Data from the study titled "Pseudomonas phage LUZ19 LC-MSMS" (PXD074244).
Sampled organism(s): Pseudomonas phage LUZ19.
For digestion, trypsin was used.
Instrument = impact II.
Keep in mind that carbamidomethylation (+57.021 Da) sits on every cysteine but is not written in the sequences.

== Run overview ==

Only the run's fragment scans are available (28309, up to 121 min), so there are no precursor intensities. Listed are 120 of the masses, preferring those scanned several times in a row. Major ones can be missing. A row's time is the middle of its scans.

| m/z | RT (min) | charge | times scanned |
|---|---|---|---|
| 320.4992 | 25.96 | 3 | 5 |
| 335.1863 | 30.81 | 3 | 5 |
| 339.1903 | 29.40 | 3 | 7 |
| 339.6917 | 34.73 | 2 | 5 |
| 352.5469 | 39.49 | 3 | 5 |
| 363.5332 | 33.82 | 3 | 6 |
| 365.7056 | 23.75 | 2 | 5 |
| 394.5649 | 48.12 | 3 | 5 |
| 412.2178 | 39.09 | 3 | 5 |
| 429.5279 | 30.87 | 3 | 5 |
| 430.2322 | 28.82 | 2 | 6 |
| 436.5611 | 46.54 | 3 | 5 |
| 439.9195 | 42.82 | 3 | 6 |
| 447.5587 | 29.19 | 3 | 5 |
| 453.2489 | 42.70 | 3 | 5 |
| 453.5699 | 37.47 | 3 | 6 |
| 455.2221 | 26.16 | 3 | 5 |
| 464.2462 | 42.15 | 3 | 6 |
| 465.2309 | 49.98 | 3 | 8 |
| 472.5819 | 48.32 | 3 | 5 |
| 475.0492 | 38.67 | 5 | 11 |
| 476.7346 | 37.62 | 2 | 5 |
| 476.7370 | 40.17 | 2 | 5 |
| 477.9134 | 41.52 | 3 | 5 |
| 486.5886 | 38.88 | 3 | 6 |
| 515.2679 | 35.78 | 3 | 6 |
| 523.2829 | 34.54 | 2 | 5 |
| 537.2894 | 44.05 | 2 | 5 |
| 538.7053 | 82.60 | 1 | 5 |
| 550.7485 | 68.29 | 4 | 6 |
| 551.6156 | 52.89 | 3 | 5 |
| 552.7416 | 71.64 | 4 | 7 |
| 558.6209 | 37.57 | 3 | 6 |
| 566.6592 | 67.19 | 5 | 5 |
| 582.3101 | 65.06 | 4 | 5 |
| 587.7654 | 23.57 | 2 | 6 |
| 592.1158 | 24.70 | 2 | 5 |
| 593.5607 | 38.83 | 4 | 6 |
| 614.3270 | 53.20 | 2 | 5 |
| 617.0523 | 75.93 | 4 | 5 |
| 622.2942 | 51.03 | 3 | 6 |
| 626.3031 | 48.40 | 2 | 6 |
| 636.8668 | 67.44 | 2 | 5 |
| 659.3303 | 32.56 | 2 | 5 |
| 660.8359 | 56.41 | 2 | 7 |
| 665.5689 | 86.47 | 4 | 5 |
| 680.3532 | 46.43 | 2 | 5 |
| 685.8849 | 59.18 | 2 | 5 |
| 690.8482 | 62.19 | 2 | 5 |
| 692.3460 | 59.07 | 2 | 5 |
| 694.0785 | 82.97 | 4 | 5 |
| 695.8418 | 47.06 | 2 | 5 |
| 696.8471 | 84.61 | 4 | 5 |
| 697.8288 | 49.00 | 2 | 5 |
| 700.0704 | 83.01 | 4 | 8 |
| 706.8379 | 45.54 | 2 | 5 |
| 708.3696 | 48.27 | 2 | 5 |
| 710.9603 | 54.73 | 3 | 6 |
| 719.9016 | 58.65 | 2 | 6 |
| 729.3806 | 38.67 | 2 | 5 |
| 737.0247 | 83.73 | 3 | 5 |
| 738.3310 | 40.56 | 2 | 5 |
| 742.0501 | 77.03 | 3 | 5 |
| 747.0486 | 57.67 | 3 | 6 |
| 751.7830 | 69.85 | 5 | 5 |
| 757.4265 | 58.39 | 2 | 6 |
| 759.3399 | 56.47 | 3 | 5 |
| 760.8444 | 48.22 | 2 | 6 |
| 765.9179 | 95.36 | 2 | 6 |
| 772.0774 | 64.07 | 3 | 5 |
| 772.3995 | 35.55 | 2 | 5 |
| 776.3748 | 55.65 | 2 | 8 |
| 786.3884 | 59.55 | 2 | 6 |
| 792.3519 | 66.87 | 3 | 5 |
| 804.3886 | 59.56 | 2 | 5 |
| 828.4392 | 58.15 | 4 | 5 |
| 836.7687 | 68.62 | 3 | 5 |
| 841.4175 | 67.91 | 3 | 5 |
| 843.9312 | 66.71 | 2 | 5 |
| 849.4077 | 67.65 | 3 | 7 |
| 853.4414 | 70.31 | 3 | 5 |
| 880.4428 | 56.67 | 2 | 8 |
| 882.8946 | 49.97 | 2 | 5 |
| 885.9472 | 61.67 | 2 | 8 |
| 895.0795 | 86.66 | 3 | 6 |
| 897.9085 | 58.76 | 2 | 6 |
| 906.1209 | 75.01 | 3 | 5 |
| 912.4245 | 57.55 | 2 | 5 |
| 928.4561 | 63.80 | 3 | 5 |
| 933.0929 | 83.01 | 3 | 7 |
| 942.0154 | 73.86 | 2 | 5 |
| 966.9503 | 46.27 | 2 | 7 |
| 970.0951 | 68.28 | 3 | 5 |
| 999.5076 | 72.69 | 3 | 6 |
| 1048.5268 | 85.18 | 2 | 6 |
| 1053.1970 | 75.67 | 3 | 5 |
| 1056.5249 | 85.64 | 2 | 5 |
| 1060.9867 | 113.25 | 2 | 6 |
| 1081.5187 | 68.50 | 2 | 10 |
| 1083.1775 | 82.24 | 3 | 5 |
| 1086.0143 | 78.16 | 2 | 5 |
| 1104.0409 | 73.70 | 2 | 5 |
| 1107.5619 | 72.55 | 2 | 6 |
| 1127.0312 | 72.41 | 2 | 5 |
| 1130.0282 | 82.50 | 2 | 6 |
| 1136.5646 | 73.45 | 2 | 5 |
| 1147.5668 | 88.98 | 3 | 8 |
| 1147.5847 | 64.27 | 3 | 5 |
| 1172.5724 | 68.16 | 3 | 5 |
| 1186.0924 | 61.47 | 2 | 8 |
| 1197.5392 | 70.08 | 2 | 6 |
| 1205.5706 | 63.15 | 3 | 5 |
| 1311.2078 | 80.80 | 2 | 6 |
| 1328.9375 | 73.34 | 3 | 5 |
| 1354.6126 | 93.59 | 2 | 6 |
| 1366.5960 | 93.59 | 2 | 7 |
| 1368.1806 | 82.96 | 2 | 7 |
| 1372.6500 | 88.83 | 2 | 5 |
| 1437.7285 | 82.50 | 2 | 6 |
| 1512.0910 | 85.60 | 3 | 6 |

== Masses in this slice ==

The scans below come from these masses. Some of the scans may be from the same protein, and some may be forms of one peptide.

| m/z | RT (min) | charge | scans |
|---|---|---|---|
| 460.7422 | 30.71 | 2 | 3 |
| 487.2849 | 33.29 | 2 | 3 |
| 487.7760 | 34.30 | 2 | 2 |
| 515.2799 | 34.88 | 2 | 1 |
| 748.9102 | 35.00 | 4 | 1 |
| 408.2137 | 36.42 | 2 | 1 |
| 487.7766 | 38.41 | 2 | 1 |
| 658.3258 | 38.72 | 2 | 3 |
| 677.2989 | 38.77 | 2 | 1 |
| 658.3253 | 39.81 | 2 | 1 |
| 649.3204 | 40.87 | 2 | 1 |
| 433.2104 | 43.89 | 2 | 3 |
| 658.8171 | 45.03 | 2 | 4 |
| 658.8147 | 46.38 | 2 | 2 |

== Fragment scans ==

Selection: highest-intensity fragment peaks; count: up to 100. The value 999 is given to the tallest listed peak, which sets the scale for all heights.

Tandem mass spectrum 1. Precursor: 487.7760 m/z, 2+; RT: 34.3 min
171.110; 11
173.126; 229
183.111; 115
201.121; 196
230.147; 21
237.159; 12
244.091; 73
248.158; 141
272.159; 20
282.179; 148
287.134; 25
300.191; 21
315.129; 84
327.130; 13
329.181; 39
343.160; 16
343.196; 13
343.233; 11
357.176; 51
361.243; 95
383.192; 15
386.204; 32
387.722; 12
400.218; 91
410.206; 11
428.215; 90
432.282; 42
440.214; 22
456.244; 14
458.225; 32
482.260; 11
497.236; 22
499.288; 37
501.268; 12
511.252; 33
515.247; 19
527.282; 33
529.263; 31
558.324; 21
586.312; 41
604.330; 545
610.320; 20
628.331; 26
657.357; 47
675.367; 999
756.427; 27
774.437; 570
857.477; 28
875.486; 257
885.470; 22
Peak identities: 248.158 (y2 +TK), 361.243 (y3 +I), 432.282 (y4 +A), 604.330 (y6 +N[Deamidated]G), 675.367 (y7 +A), 774.437 (y8 +V), 387.722 (y8 2+), 875.486 (y9 +T), 201.121 (b2 +VT), 300.191 (b3 +V), 230.147 (y2-H2O), 343.233 (y3-H2O), 586.312 (y6-H2O), 657.357 (y7-H2O), 329.181 (y7-H2O 2+), 756.427 (y8-H2O), 857.477 (y9-H2O), 183.111 (b2-H2O), 282.179 (b3-H2O), 173.126 (a2), 244.091 (int. AN[Deamidated]G), 272.159 (int. TVA), 315.129 (int. AN[Deamidated]GA), 343.160 (int. VAN[Deamidated]G), 343.196 (int. GAIT), 357.176 (int. N[Deamidated]GAI)
Ranking:
1. VTVAN[Deamidated]GAITK (confidence 98%)
Source protein: Phage particle protein (gp47, A9J7E3)

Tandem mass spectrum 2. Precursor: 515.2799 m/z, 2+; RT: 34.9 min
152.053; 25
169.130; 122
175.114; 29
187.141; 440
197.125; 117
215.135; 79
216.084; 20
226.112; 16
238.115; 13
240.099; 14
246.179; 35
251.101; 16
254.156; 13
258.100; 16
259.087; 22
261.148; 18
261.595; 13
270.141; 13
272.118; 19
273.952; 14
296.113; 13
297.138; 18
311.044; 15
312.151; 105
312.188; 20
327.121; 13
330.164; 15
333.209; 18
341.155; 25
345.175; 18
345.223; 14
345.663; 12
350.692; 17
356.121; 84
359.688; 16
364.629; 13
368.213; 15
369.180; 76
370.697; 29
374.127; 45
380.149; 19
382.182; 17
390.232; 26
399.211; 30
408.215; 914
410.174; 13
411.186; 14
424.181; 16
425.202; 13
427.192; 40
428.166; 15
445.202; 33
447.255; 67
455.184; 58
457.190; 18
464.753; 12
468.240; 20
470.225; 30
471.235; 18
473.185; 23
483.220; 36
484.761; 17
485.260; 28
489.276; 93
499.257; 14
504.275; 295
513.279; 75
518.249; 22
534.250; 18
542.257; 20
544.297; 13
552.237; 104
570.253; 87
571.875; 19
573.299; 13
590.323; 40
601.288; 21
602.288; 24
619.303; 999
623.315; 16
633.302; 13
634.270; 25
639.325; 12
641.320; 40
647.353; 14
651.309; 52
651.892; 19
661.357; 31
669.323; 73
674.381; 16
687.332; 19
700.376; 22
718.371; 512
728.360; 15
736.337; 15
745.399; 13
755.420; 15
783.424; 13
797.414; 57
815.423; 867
Peak identities: 246.179 (y2 +VK), 333.209 (y3 +S), 390.232 (y4 +G), 447.255 (y5 +G), 504.275 (y6 +G), 619.303 (y7 +D), 718.371 (y8 +V), 359.688 (y8 2+), 815.423 (y9 +P), 408.215 (y9 2+), 464.753 (y10 2+ +L), 215.135 (b2 +TL), 312.188 (b3 +P), 601.288 (y7-H2O), 797.414 (y9-H2O), 399.211 (y9-H2O 2+), 197.125 (b2-H2O), 187.141 (a2), 312.151 (int. PVD), 483.220 (int. PVDGGG)
Ranking:
1. TLPVDGGGSVK (confidence 99%)
Source protein: Phage particle protein (gp47, A9J7E3)

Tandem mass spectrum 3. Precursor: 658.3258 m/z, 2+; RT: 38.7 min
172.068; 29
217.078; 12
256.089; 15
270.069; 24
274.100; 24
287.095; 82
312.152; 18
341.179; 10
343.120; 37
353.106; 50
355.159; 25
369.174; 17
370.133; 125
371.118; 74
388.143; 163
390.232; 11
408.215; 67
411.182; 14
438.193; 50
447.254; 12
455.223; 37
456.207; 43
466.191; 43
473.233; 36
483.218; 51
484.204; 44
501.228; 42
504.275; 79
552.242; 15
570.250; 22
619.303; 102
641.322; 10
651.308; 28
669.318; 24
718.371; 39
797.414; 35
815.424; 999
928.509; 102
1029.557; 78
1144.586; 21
Relative to scan 2, the neutral mass is about 286.09 Da heavier. Recurring here: that scan's y4, y5, y6, y7, y8, y9 and y9 2+. Moved by the same mass: scan 2's b2 to 501.228 (b5 here).
Peak identities: 390.232 (y4), 447.254 (y5 +G), 504.275 (y6 +G), 619.303 (y7 +D), 718.371 (y8 +V), 815.424 (y9 +P), 408.215 (y9 2+), 928.509 (y10 +L), 1029.557 (y11 +T), 1144.586 (y12 +D), 287.095 (b3 +NGD), 388.143 (b4 +T), 501.228 (b5 +L), 797.414 (y9-H2O), 270.069 (b3-NH3), 370.133 (b4-H2O), 371.118 (b4-NH3), 483.218 (b5-H2O), 484.204 (b5-NH3), 473.233 (a5), 274.100 (int. GDT), 312.152 (int. PVD), 369.174 (int. PVDG)
Ranking:
1. NGDTLPVDGGGSVK (confidence 99%)
Source protein: Phage particle protein (gp47, A9J7E3)

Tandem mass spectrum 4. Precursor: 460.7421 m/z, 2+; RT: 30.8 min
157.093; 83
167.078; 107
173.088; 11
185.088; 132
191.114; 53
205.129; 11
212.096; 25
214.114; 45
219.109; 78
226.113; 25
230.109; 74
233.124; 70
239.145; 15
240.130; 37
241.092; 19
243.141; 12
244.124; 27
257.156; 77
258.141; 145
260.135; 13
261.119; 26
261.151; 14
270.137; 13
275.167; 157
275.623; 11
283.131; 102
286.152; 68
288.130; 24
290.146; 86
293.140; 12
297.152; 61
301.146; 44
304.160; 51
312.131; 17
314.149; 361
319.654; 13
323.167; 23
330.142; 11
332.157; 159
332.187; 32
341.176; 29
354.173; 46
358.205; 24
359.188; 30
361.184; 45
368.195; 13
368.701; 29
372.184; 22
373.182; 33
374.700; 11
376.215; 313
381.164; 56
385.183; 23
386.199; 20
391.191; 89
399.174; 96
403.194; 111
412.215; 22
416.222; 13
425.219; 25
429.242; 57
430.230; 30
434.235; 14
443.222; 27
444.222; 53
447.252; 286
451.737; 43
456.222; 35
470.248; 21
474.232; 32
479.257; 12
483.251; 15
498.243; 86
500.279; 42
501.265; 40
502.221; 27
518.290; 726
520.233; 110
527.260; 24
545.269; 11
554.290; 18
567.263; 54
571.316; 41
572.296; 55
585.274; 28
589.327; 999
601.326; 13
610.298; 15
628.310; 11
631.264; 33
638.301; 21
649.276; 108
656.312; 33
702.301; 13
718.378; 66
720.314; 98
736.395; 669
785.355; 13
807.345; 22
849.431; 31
Peak identities: none made
Ranking: unassigned

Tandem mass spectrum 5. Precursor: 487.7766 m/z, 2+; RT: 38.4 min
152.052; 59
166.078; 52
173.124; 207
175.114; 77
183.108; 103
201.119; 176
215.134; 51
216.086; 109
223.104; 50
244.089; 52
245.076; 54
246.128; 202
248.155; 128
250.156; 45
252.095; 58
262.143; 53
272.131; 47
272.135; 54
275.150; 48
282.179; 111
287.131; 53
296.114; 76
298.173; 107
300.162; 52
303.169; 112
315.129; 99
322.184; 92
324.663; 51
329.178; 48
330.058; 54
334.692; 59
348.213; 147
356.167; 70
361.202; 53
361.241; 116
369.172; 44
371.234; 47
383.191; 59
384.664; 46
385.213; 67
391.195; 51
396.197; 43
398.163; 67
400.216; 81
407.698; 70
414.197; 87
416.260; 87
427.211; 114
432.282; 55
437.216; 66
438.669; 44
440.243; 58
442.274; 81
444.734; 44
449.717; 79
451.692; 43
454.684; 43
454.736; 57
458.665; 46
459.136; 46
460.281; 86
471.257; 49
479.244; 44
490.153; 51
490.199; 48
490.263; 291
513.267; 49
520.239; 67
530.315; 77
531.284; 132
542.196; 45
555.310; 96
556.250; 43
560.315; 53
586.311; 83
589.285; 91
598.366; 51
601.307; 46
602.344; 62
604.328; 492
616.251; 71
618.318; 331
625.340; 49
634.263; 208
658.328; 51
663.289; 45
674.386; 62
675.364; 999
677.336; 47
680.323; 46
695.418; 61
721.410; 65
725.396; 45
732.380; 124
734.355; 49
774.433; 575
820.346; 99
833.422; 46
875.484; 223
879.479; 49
The same precursor as scan 1, but 4 min later. Shared peaks include that scan's b2, y3, y4, y6, y7, y8 and y9.
Peak identities: 361.241 (y3 +ITK), 432.282 (y4 +A), 604.328 (y6 +N[Deamidated]G), 675.364 (y7 +A), 774.433 (y8 +V), 875.484 (y9 +T), 201.119 (b2 +VT), 371.234 (b4 +VA), 586.311 (y6-H2O), 658.328 (y7-NH3), 329.178 (y7-H2O 2+), 282.179 (b3-H2O), 315.129 (int. AN[Deamidated]GA)
Ranking:
1. VTVAN[Deamidated]GAITK (confidence 95%)
Source protein: Phage particle protein (gp47, A9J7E3)

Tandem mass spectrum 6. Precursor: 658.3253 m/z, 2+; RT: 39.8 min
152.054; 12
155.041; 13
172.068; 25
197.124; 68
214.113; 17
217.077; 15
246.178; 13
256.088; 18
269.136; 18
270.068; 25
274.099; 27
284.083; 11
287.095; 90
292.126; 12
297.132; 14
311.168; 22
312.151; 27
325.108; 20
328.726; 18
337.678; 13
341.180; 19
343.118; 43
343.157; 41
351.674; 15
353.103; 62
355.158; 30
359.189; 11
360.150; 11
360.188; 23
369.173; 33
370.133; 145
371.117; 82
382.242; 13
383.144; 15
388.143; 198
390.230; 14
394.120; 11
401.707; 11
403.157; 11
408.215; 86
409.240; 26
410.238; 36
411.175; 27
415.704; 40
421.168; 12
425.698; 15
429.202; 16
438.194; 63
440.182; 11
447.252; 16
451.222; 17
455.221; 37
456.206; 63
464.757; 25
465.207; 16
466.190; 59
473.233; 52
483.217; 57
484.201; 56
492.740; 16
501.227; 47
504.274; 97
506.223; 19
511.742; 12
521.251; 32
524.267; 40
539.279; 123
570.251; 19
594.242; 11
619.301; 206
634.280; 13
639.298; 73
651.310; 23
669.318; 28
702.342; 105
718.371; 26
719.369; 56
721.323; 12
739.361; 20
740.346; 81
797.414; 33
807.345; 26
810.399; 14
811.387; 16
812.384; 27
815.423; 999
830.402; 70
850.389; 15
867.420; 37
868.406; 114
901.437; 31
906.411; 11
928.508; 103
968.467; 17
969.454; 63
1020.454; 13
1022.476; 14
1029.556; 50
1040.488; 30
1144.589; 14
Same precursor as scan 3. Recurring here: scan 3's y6, y7, y8, y9, y9 2+, y10, y11 and y12.
Peak identities: 246.178 (y2 +VK), 390.230 (y4 +GS), 447.252 (y5 +G), 504.274 (y6 +G), 619.301 (y7 +D), 718.371 (y8 +V), 815.423 (y9 +P), 408.215 (y9 2+), 928.508 (y10 +L), 464.757 (y10 2+), 1029.556 (y11 +T), 1144.589 (y12 +D), 287.095 (b3 +NGD), 388.143 (b4 +T), 501.227 (b5 +L), 812.384 (b8 +PVD), 797.414 (y9-H2O), 270.068 (b3-NH3), 370.133 (b4-H2O), 371.117 (b4-NH3), 483.217 (b5-H2O), 484.201 (b5-NH3), 360.150 (a4), 473.233 (a5), 312.151 (int. PVD), 369.173 (int. PVDG)
Ranking:
1. NGDTLPVDGGGSVK (confidence 99%)
Source protein: Phage particle protein (gp47, A9J7E3)

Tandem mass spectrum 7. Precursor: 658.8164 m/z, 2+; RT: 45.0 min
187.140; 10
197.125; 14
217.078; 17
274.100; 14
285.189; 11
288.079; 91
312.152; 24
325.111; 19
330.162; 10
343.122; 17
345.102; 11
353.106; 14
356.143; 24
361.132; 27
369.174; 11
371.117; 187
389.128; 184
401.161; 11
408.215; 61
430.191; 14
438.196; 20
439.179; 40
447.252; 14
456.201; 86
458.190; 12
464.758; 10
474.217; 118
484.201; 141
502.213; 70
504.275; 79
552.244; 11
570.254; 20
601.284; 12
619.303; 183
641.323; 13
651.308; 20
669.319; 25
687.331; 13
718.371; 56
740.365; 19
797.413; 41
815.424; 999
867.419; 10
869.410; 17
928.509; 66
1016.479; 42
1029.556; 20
Relative to scan 3, this peptide measures about 0.98 Da heavier. The peaks in common include scan 3's y5, y6, y7, y8, y9, y9 2+, y10 and y11. Shifted by that mass: that scan's b3 to 288.079, b4 to 389.128, b5 to 502.213.
Peak identities: 447.252 (y5), 504.275 (y6 +G), 619.303 (y7 +D), 718.371 (y8 +V), 815.424 (y9 +P), 408.215 (y9 2+), 928.509 (y10 +L), 464.758 (y10 2+), 1029.556 (y11 +T), 288.079 (b3 +N[Deamidated]GD), 389.128 (b4 +T), 502.213 (b5 +L), 797.413 (y9-H2O), 371.117 (b4-H2O), 484.201 (b5-H2O), 361.132 (a4), 474.217 (a5), 312.152 (int. PVD), 330.162 (int. DTL), 369.174 (int. PVDG)
Ranking:
1. N[Deamidated]GDTLPVDGGGSVK (confidence 98%)
Source protein: Phage particle protein (gp47, A9J7E3)

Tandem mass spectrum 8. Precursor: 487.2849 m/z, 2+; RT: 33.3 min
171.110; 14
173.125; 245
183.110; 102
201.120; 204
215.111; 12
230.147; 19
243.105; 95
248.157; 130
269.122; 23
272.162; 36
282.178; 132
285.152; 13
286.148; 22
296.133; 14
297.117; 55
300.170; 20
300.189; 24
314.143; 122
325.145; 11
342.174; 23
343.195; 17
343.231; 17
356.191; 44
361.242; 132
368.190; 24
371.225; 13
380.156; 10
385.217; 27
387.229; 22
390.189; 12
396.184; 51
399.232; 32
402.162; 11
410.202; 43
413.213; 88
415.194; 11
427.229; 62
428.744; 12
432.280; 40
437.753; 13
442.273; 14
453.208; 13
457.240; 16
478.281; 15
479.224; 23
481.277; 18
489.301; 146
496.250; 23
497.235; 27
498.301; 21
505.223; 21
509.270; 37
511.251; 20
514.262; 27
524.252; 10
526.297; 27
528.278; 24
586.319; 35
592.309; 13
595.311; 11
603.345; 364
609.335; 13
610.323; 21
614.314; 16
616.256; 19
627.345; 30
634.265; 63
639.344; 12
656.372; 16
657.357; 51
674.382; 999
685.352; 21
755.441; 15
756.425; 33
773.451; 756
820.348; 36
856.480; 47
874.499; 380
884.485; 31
Against scan 1, this peptide measures about 0.98 Da lighter. The peaks in common include scan 1's b2, b3, y2, y3 and y4. Shifted by that mass, divided by the ion's charge: scan 1's y6 to 603.345, y7 to 674.382, y8 to 773.451, y8 2+ to 387.229, y9 to 874.499.
Peak identities: 248.157 (y2 +TK), 361.242 (y3 +I), 432.280 (y4 +A), 489.301 (y5 +G), 603.345 (y6 +N), 674.382 (y7 +A), 773.451 (y8 +V), 387.229 (y8 2+), 874.499 (y9 +T), 437.753 (y9 2+), 201.120 (b2 +VT), 300.189 (b3 +V), 371.225 (b4 +A), 230.147 (y2-H2O), 343.231 (y3-H2O), 586.319 (y6-NH3), 656.372 (y7-H2O), 657.357 (y7-NH3), 755.441 (y8-H2O), 756.425 (y8-NH3), 856.480 (y9-H2O), 428.744 (y9-H2O 2+), 183.110 (b2-H2O), 282.178 (b3-H2O), 595.311 (b7-H2O), 478.281 (precursor-H2O 2+), 272.162 (int. TVA), 285.152 (int. VAN), 314.143 (int. ANGA), 342.174 (int. VANG), 343.195 (int. GAIT), 356.191 (int. NGAI)
Ranking:
1. VTVANGAITK (confidence 99%)
Source protein: Phage particle protein (gp47, A9J7E3)

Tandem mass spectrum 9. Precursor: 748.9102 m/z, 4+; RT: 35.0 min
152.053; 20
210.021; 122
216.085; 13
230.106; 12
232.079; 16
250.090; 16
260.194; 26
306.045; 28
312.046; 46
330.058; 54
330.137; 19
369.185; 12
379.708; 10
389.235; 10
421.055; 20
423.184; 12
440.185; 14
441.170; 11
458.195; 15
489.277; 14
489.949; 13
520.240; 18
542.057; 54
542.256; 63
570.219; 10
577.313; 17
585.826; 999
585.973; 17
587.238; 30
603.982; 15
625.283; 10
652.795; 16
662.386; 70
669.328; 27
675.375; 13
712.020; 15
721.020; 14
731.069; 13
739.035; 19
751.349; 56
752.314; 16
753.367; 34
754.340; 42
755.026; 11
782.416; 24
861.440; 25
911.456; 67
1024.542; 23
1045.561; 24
Peak identities: none made
Ranking: none found

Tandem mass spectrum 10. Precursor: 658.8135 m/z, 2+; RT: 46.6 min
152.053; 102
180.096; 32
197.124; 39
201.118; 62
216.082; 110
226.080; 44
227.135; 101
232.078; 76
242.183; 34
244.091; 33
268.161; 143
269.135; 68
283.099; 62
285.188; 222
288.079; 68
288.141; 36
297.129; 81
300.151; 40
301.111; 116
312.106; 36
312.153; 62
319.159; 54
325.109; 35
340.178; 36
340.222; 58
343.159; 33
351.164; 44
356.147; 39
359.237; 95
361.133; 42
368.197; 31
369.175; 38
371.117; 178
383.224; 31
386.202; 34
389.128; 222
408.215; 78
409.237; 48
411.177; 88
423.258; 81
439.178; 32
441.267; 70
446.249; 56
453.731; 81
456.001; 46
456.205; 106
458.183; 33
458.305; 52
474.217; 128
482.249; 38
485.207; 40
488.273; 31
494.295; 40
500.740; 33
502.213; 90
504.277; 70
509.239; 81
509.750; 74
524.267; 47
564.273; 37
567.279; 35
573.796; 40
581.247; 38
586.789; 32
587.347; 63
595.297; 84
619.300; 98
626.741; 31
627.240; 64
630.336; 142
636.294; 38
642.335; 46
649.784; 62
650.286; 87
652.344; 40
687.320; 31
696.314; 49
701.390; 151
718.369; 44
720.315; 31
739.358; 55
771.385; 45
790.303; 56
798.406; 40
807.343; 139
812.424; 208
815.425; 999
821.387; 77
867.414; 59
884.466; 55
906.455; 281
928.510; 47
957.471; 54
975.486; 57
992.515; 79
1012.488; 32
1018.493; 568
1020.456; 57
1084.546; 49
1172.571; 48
Same precursor as scan 7, but 2 min later. Shared peaks include that scan's b4, b5, y6, y7, y8, y9, y9 2+ and y10.
Peak identities: 504.277 (y6), 619.300 (y7 +D), 718.369 (y8 +V), 815.425 (y9 +P), 408.215 (y9 2+), 928.510 (y10 +L), 288.079 (b3 +N[Deamidated]GD), 389.128 (b4 +T), 502.213 (b5 +L), 798.406 (y9-NH3), 564.273 (y12-NH3 2+), 371.117 (b4-H2O), 581.247 (b6-H2O), 361.133 (a4), 474.217 (a5), 312.153 (int. PVD), 369.175 (int. PVDG)
Ranking:
1. N[Deamidated]GDTLPVDGGGSVK (confidence 75%)
2. something else (confidence 25%)
Source protein: Phage particle protein (gp47, A9J7E3), if the peptide is right

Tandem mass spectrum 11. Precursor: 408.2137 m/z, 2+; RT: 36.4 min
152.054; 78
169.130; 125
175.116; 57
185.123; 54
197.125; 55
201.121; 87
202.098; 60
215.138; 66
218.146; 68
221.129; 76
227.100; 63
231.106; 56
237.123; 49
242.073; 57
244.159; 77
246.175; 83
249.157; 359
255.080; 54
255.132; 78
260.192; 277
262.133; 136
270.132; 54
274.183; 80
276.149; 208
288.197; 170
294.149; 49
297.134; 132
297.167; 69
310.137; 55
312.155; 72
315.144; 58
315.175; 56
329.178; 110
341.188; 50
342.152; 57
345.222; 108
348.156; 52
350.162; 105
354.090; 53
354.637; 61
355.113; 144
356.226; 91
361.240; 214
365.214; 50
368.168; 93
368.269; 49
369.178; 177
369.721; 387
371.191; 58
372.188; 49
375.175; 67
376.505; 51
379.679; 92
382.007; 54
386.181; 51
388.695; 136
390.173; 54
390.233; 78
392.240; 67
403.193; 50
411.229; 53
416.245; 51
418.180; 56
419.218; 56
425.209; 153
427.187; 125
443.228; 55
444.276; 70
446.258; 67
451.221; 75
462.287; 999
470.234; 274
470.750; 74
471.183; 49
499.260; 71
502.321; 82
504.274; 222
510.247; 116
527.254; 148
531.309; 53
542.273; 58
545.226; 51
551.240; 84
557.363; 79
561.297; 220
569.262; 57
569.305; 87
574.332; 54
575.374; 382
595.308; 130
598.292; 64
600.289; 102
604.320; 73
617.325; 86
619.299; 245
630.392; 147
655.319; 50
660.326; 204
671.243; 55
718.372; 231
Against scan 2, the neutral mass is about 214.13 Da lighter. Recurring here: that scan's y4, y6, y7 and y8.
Peak identities: 390.233 (y4), 504.274 (y6 +GG), 619.299 (y7 +D), 718.372 (y8 +V), 197.125 (b2 +PV), 312.155 (b3 +D), 369.178 (b4 +G), 294.149 (b3-H2O)
Ranking:
1. PVDGGGSVK (confidence 65%)
2. something else (confidence 35%)
Source protein: Phage particle protein (gp47, A9J7E3), if the peptide is right

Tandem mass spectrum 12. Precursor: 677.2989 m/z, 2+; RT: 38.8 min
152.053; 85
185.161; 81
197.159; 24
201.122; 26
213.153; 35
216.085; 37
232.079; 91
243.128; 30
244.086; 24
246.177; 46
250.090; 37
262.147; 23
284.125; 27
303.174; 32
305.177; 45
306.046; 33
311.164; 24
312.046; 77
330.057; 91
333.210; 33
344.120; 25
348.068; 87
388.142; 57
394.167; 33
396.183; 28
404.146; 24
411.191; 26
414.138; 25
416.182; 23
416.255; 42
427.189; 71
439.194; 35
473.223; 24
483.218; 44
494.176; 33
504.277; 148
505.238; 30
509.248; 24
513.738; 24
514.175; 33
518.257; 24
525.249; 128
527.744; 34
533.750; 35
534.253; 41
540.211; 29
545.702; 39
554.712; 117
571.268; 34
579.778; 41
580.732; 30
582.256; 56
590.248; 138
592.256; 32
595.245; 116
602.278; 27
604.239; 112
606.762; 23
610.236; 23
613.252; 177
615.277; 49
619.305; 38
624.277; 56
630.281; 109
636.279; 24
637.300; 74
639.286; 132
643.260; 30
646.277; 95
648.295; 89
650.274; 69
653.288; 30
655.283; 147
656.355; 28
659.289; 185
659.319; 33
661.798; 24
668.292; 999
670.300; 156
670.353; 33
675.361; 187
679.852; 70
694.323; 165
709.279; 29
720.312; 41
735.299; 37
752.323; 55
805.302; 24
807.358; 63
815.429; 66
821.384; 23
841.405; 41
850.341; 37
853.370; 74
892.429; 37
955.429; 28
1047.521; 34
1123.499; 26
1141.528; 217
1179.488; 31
Peak identities: none made
Ranking: no peptide assigned

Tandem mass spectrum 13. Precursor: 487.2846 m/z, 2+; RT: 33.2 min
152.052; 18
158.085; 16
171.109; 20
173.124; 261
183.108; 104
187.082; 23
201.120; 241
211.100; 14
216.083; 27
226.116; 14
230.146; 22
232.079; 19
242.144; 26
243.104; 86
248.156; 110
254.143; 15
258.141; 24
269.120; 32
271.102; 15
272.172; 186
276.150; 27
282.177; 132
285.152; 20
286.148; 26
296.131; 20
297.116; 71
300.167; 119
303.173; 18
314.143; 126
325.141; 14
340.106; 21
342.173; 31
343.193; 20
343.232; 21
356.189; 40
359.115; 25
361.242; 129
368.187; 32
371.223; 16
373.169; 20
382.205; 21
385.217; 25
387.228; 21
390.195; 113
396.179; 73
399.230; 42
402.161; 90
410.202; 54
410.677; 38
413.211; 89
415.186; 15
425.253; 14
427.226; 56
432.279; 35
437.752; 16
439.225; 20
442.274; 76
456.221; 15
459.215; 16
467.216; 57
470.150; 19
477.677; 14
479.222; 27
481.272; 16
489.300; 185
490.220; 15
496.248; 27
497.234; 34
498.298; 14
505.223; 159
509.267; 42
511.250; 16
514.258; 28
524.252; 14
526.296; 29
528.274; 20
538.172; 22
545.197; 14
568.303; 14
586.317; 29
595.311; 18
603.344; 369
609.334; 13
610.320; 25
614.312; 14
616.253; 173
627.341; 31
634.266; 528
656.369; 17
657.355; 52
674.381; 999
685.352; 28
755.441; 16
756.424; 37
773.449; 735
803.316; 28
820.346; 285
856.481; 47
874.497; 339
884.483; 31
Same precursor as scan 8 and at about the same time. Recurring here: that scan's y4, y5, y6, y7, y8, y8 2+, y9 and y9 2+.
Peak identities: 248.156 (y2 +TK), 361.242 (y3 +I), 432.279 (y4 +A), 489.300 (y5 +G), 603.344 (y6 +N), 674.381 (y7 +A), 773.449 (y8 +V), 387.228 (y8 2+), 874.497 (y9 +T), 437.752 (y9 2+), 201.120 (b2 +VT), 371.223 (b4 +VA), 230.146 (y2-H2O), 343.232 (y3-H2O), 586.317 (y6-NH3), 656.369 (y7-H2O), 657.355 (y7-NH3), 755.441 (y8-H2O), 756.424 (y8-NH3), 856.481 (y9-H2O), 282.177 (b3-H2O), 595.311 (b7-H2O), 285.152 (int. VAN), 314.143 (int. ANGA), 342.173 (int. VANG), 343.193 (int. GAIT), 356.189 (int. NGAI)
Ranking:
1. VTVANGAITK (confidence 99%)
Source protein: Phage particle protein (gp47, A9J7E3)

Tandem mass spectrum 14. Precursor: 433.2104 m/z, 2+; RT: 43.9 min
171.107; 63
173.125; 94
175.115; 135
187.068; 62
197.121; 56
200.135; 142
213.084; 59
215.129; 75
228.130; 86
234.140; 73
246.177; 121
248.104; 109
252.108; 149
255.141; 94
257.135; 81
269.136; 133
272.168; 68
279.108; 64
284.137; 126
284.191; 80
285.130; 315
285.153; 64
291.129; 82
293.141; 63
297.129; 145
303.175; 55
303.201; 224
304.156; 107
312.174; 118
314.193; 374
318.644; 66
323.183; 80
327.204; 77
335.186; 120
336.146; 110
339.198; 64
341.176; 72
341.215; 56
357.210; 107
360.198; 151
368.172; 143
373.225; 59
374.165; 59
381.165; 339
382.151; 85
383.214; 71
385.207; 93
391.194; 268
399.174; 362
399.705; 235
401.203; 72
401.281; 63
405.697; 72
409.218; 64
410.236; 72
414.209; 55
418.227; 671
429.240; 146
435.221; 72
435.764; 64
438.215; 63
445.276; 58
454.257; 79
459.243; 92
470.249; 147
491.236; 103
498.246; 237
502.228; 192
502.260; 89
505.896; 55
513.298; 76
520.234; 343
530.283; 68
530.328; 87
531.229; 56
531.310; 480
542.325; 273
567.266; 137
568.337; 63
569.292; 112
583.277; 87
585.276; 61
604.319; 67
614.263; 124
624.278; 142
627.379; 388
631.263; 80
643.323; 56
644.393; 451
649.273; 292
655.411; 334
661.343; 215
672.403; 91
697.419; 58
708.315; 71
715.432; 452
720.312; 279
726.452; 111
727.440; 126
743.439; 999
Peak identities: none made
Ranking: no peptide assigned

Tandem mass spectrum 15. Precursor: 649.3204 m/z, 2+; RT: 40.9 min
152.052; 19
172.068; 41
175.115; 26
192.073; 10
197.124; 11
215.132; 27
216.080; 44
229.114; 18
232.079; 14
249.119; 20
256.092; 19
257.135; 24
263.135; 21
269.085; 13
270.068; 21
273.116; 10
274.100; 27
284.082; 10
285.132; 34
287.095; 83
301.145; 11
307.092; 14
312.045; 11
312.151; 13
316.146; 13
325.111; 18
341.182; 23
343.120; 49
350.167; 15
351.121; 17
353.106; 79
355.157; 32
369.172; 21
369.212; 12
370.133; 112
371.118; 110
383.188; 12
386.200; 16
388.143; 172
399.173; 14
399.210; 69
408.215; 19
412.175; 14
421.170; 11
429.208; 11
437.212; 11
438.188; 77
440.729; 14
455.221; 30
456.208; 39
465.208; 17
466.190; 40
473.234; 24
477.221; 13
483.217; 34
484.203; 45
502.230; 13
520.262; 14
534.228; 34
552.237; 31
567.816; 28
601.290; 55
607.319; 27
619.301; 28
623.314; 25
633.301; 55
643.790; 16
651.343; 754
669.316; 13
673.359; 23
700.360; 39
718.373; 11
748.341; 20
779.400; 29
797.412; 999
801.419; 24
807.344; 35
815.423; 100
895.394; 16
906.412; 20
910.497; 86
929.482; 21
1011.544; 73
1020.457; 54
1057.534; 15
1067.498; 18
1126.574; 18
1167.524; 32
Peak identities: none made
Ranking: no confident match

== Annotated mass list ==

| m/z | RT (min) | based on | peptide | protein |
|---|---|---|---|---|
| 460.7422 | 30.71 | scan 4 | unassigned | - |
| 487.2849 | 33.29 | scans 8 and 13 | VTVANGAITK | gp47 |
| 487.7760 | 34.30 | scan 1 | VTVAN[Deamidated]GAITK | gp47 |
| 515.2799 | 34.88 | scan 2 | TLPVDGGGSVK | gp47 |
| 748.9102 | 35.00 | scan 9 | unassigned | - |
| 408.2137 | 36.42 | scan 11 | PVDGGGSVK (uncertain) | gp47, if the peptide is right |
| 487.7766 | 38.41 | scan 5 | VTVAN[Deamidated]GAITK | gp47 |
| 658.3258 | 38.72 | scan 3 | NGDTLPVDGGGSVK | gp47 |
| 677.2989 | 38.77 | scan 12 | unassigned | - |
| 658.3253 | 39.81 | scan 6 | NGDTLPVDGGGSVK | gp47 |
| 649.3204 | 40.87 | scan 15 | unassigned | - |
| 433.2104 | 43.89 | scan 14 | unassigned | - |
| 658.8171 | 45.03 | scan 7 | N[Deamidated]GDTLPVDGGGSVK | gp47 |
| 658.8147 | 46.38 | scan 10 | N[Deamidated]GDTLPVDGGGSVK (uncertain) | gp47, if the peptide is right |

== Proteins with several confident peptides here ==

- Scans 1, 2, 3, 5, 6, 7, 8 and 13: 3 peptides of Phage particle protein (gp47, A9J7E3). These scans cover residues 73-96 of its 104 residues. Scans 10 and 11 may belong here too.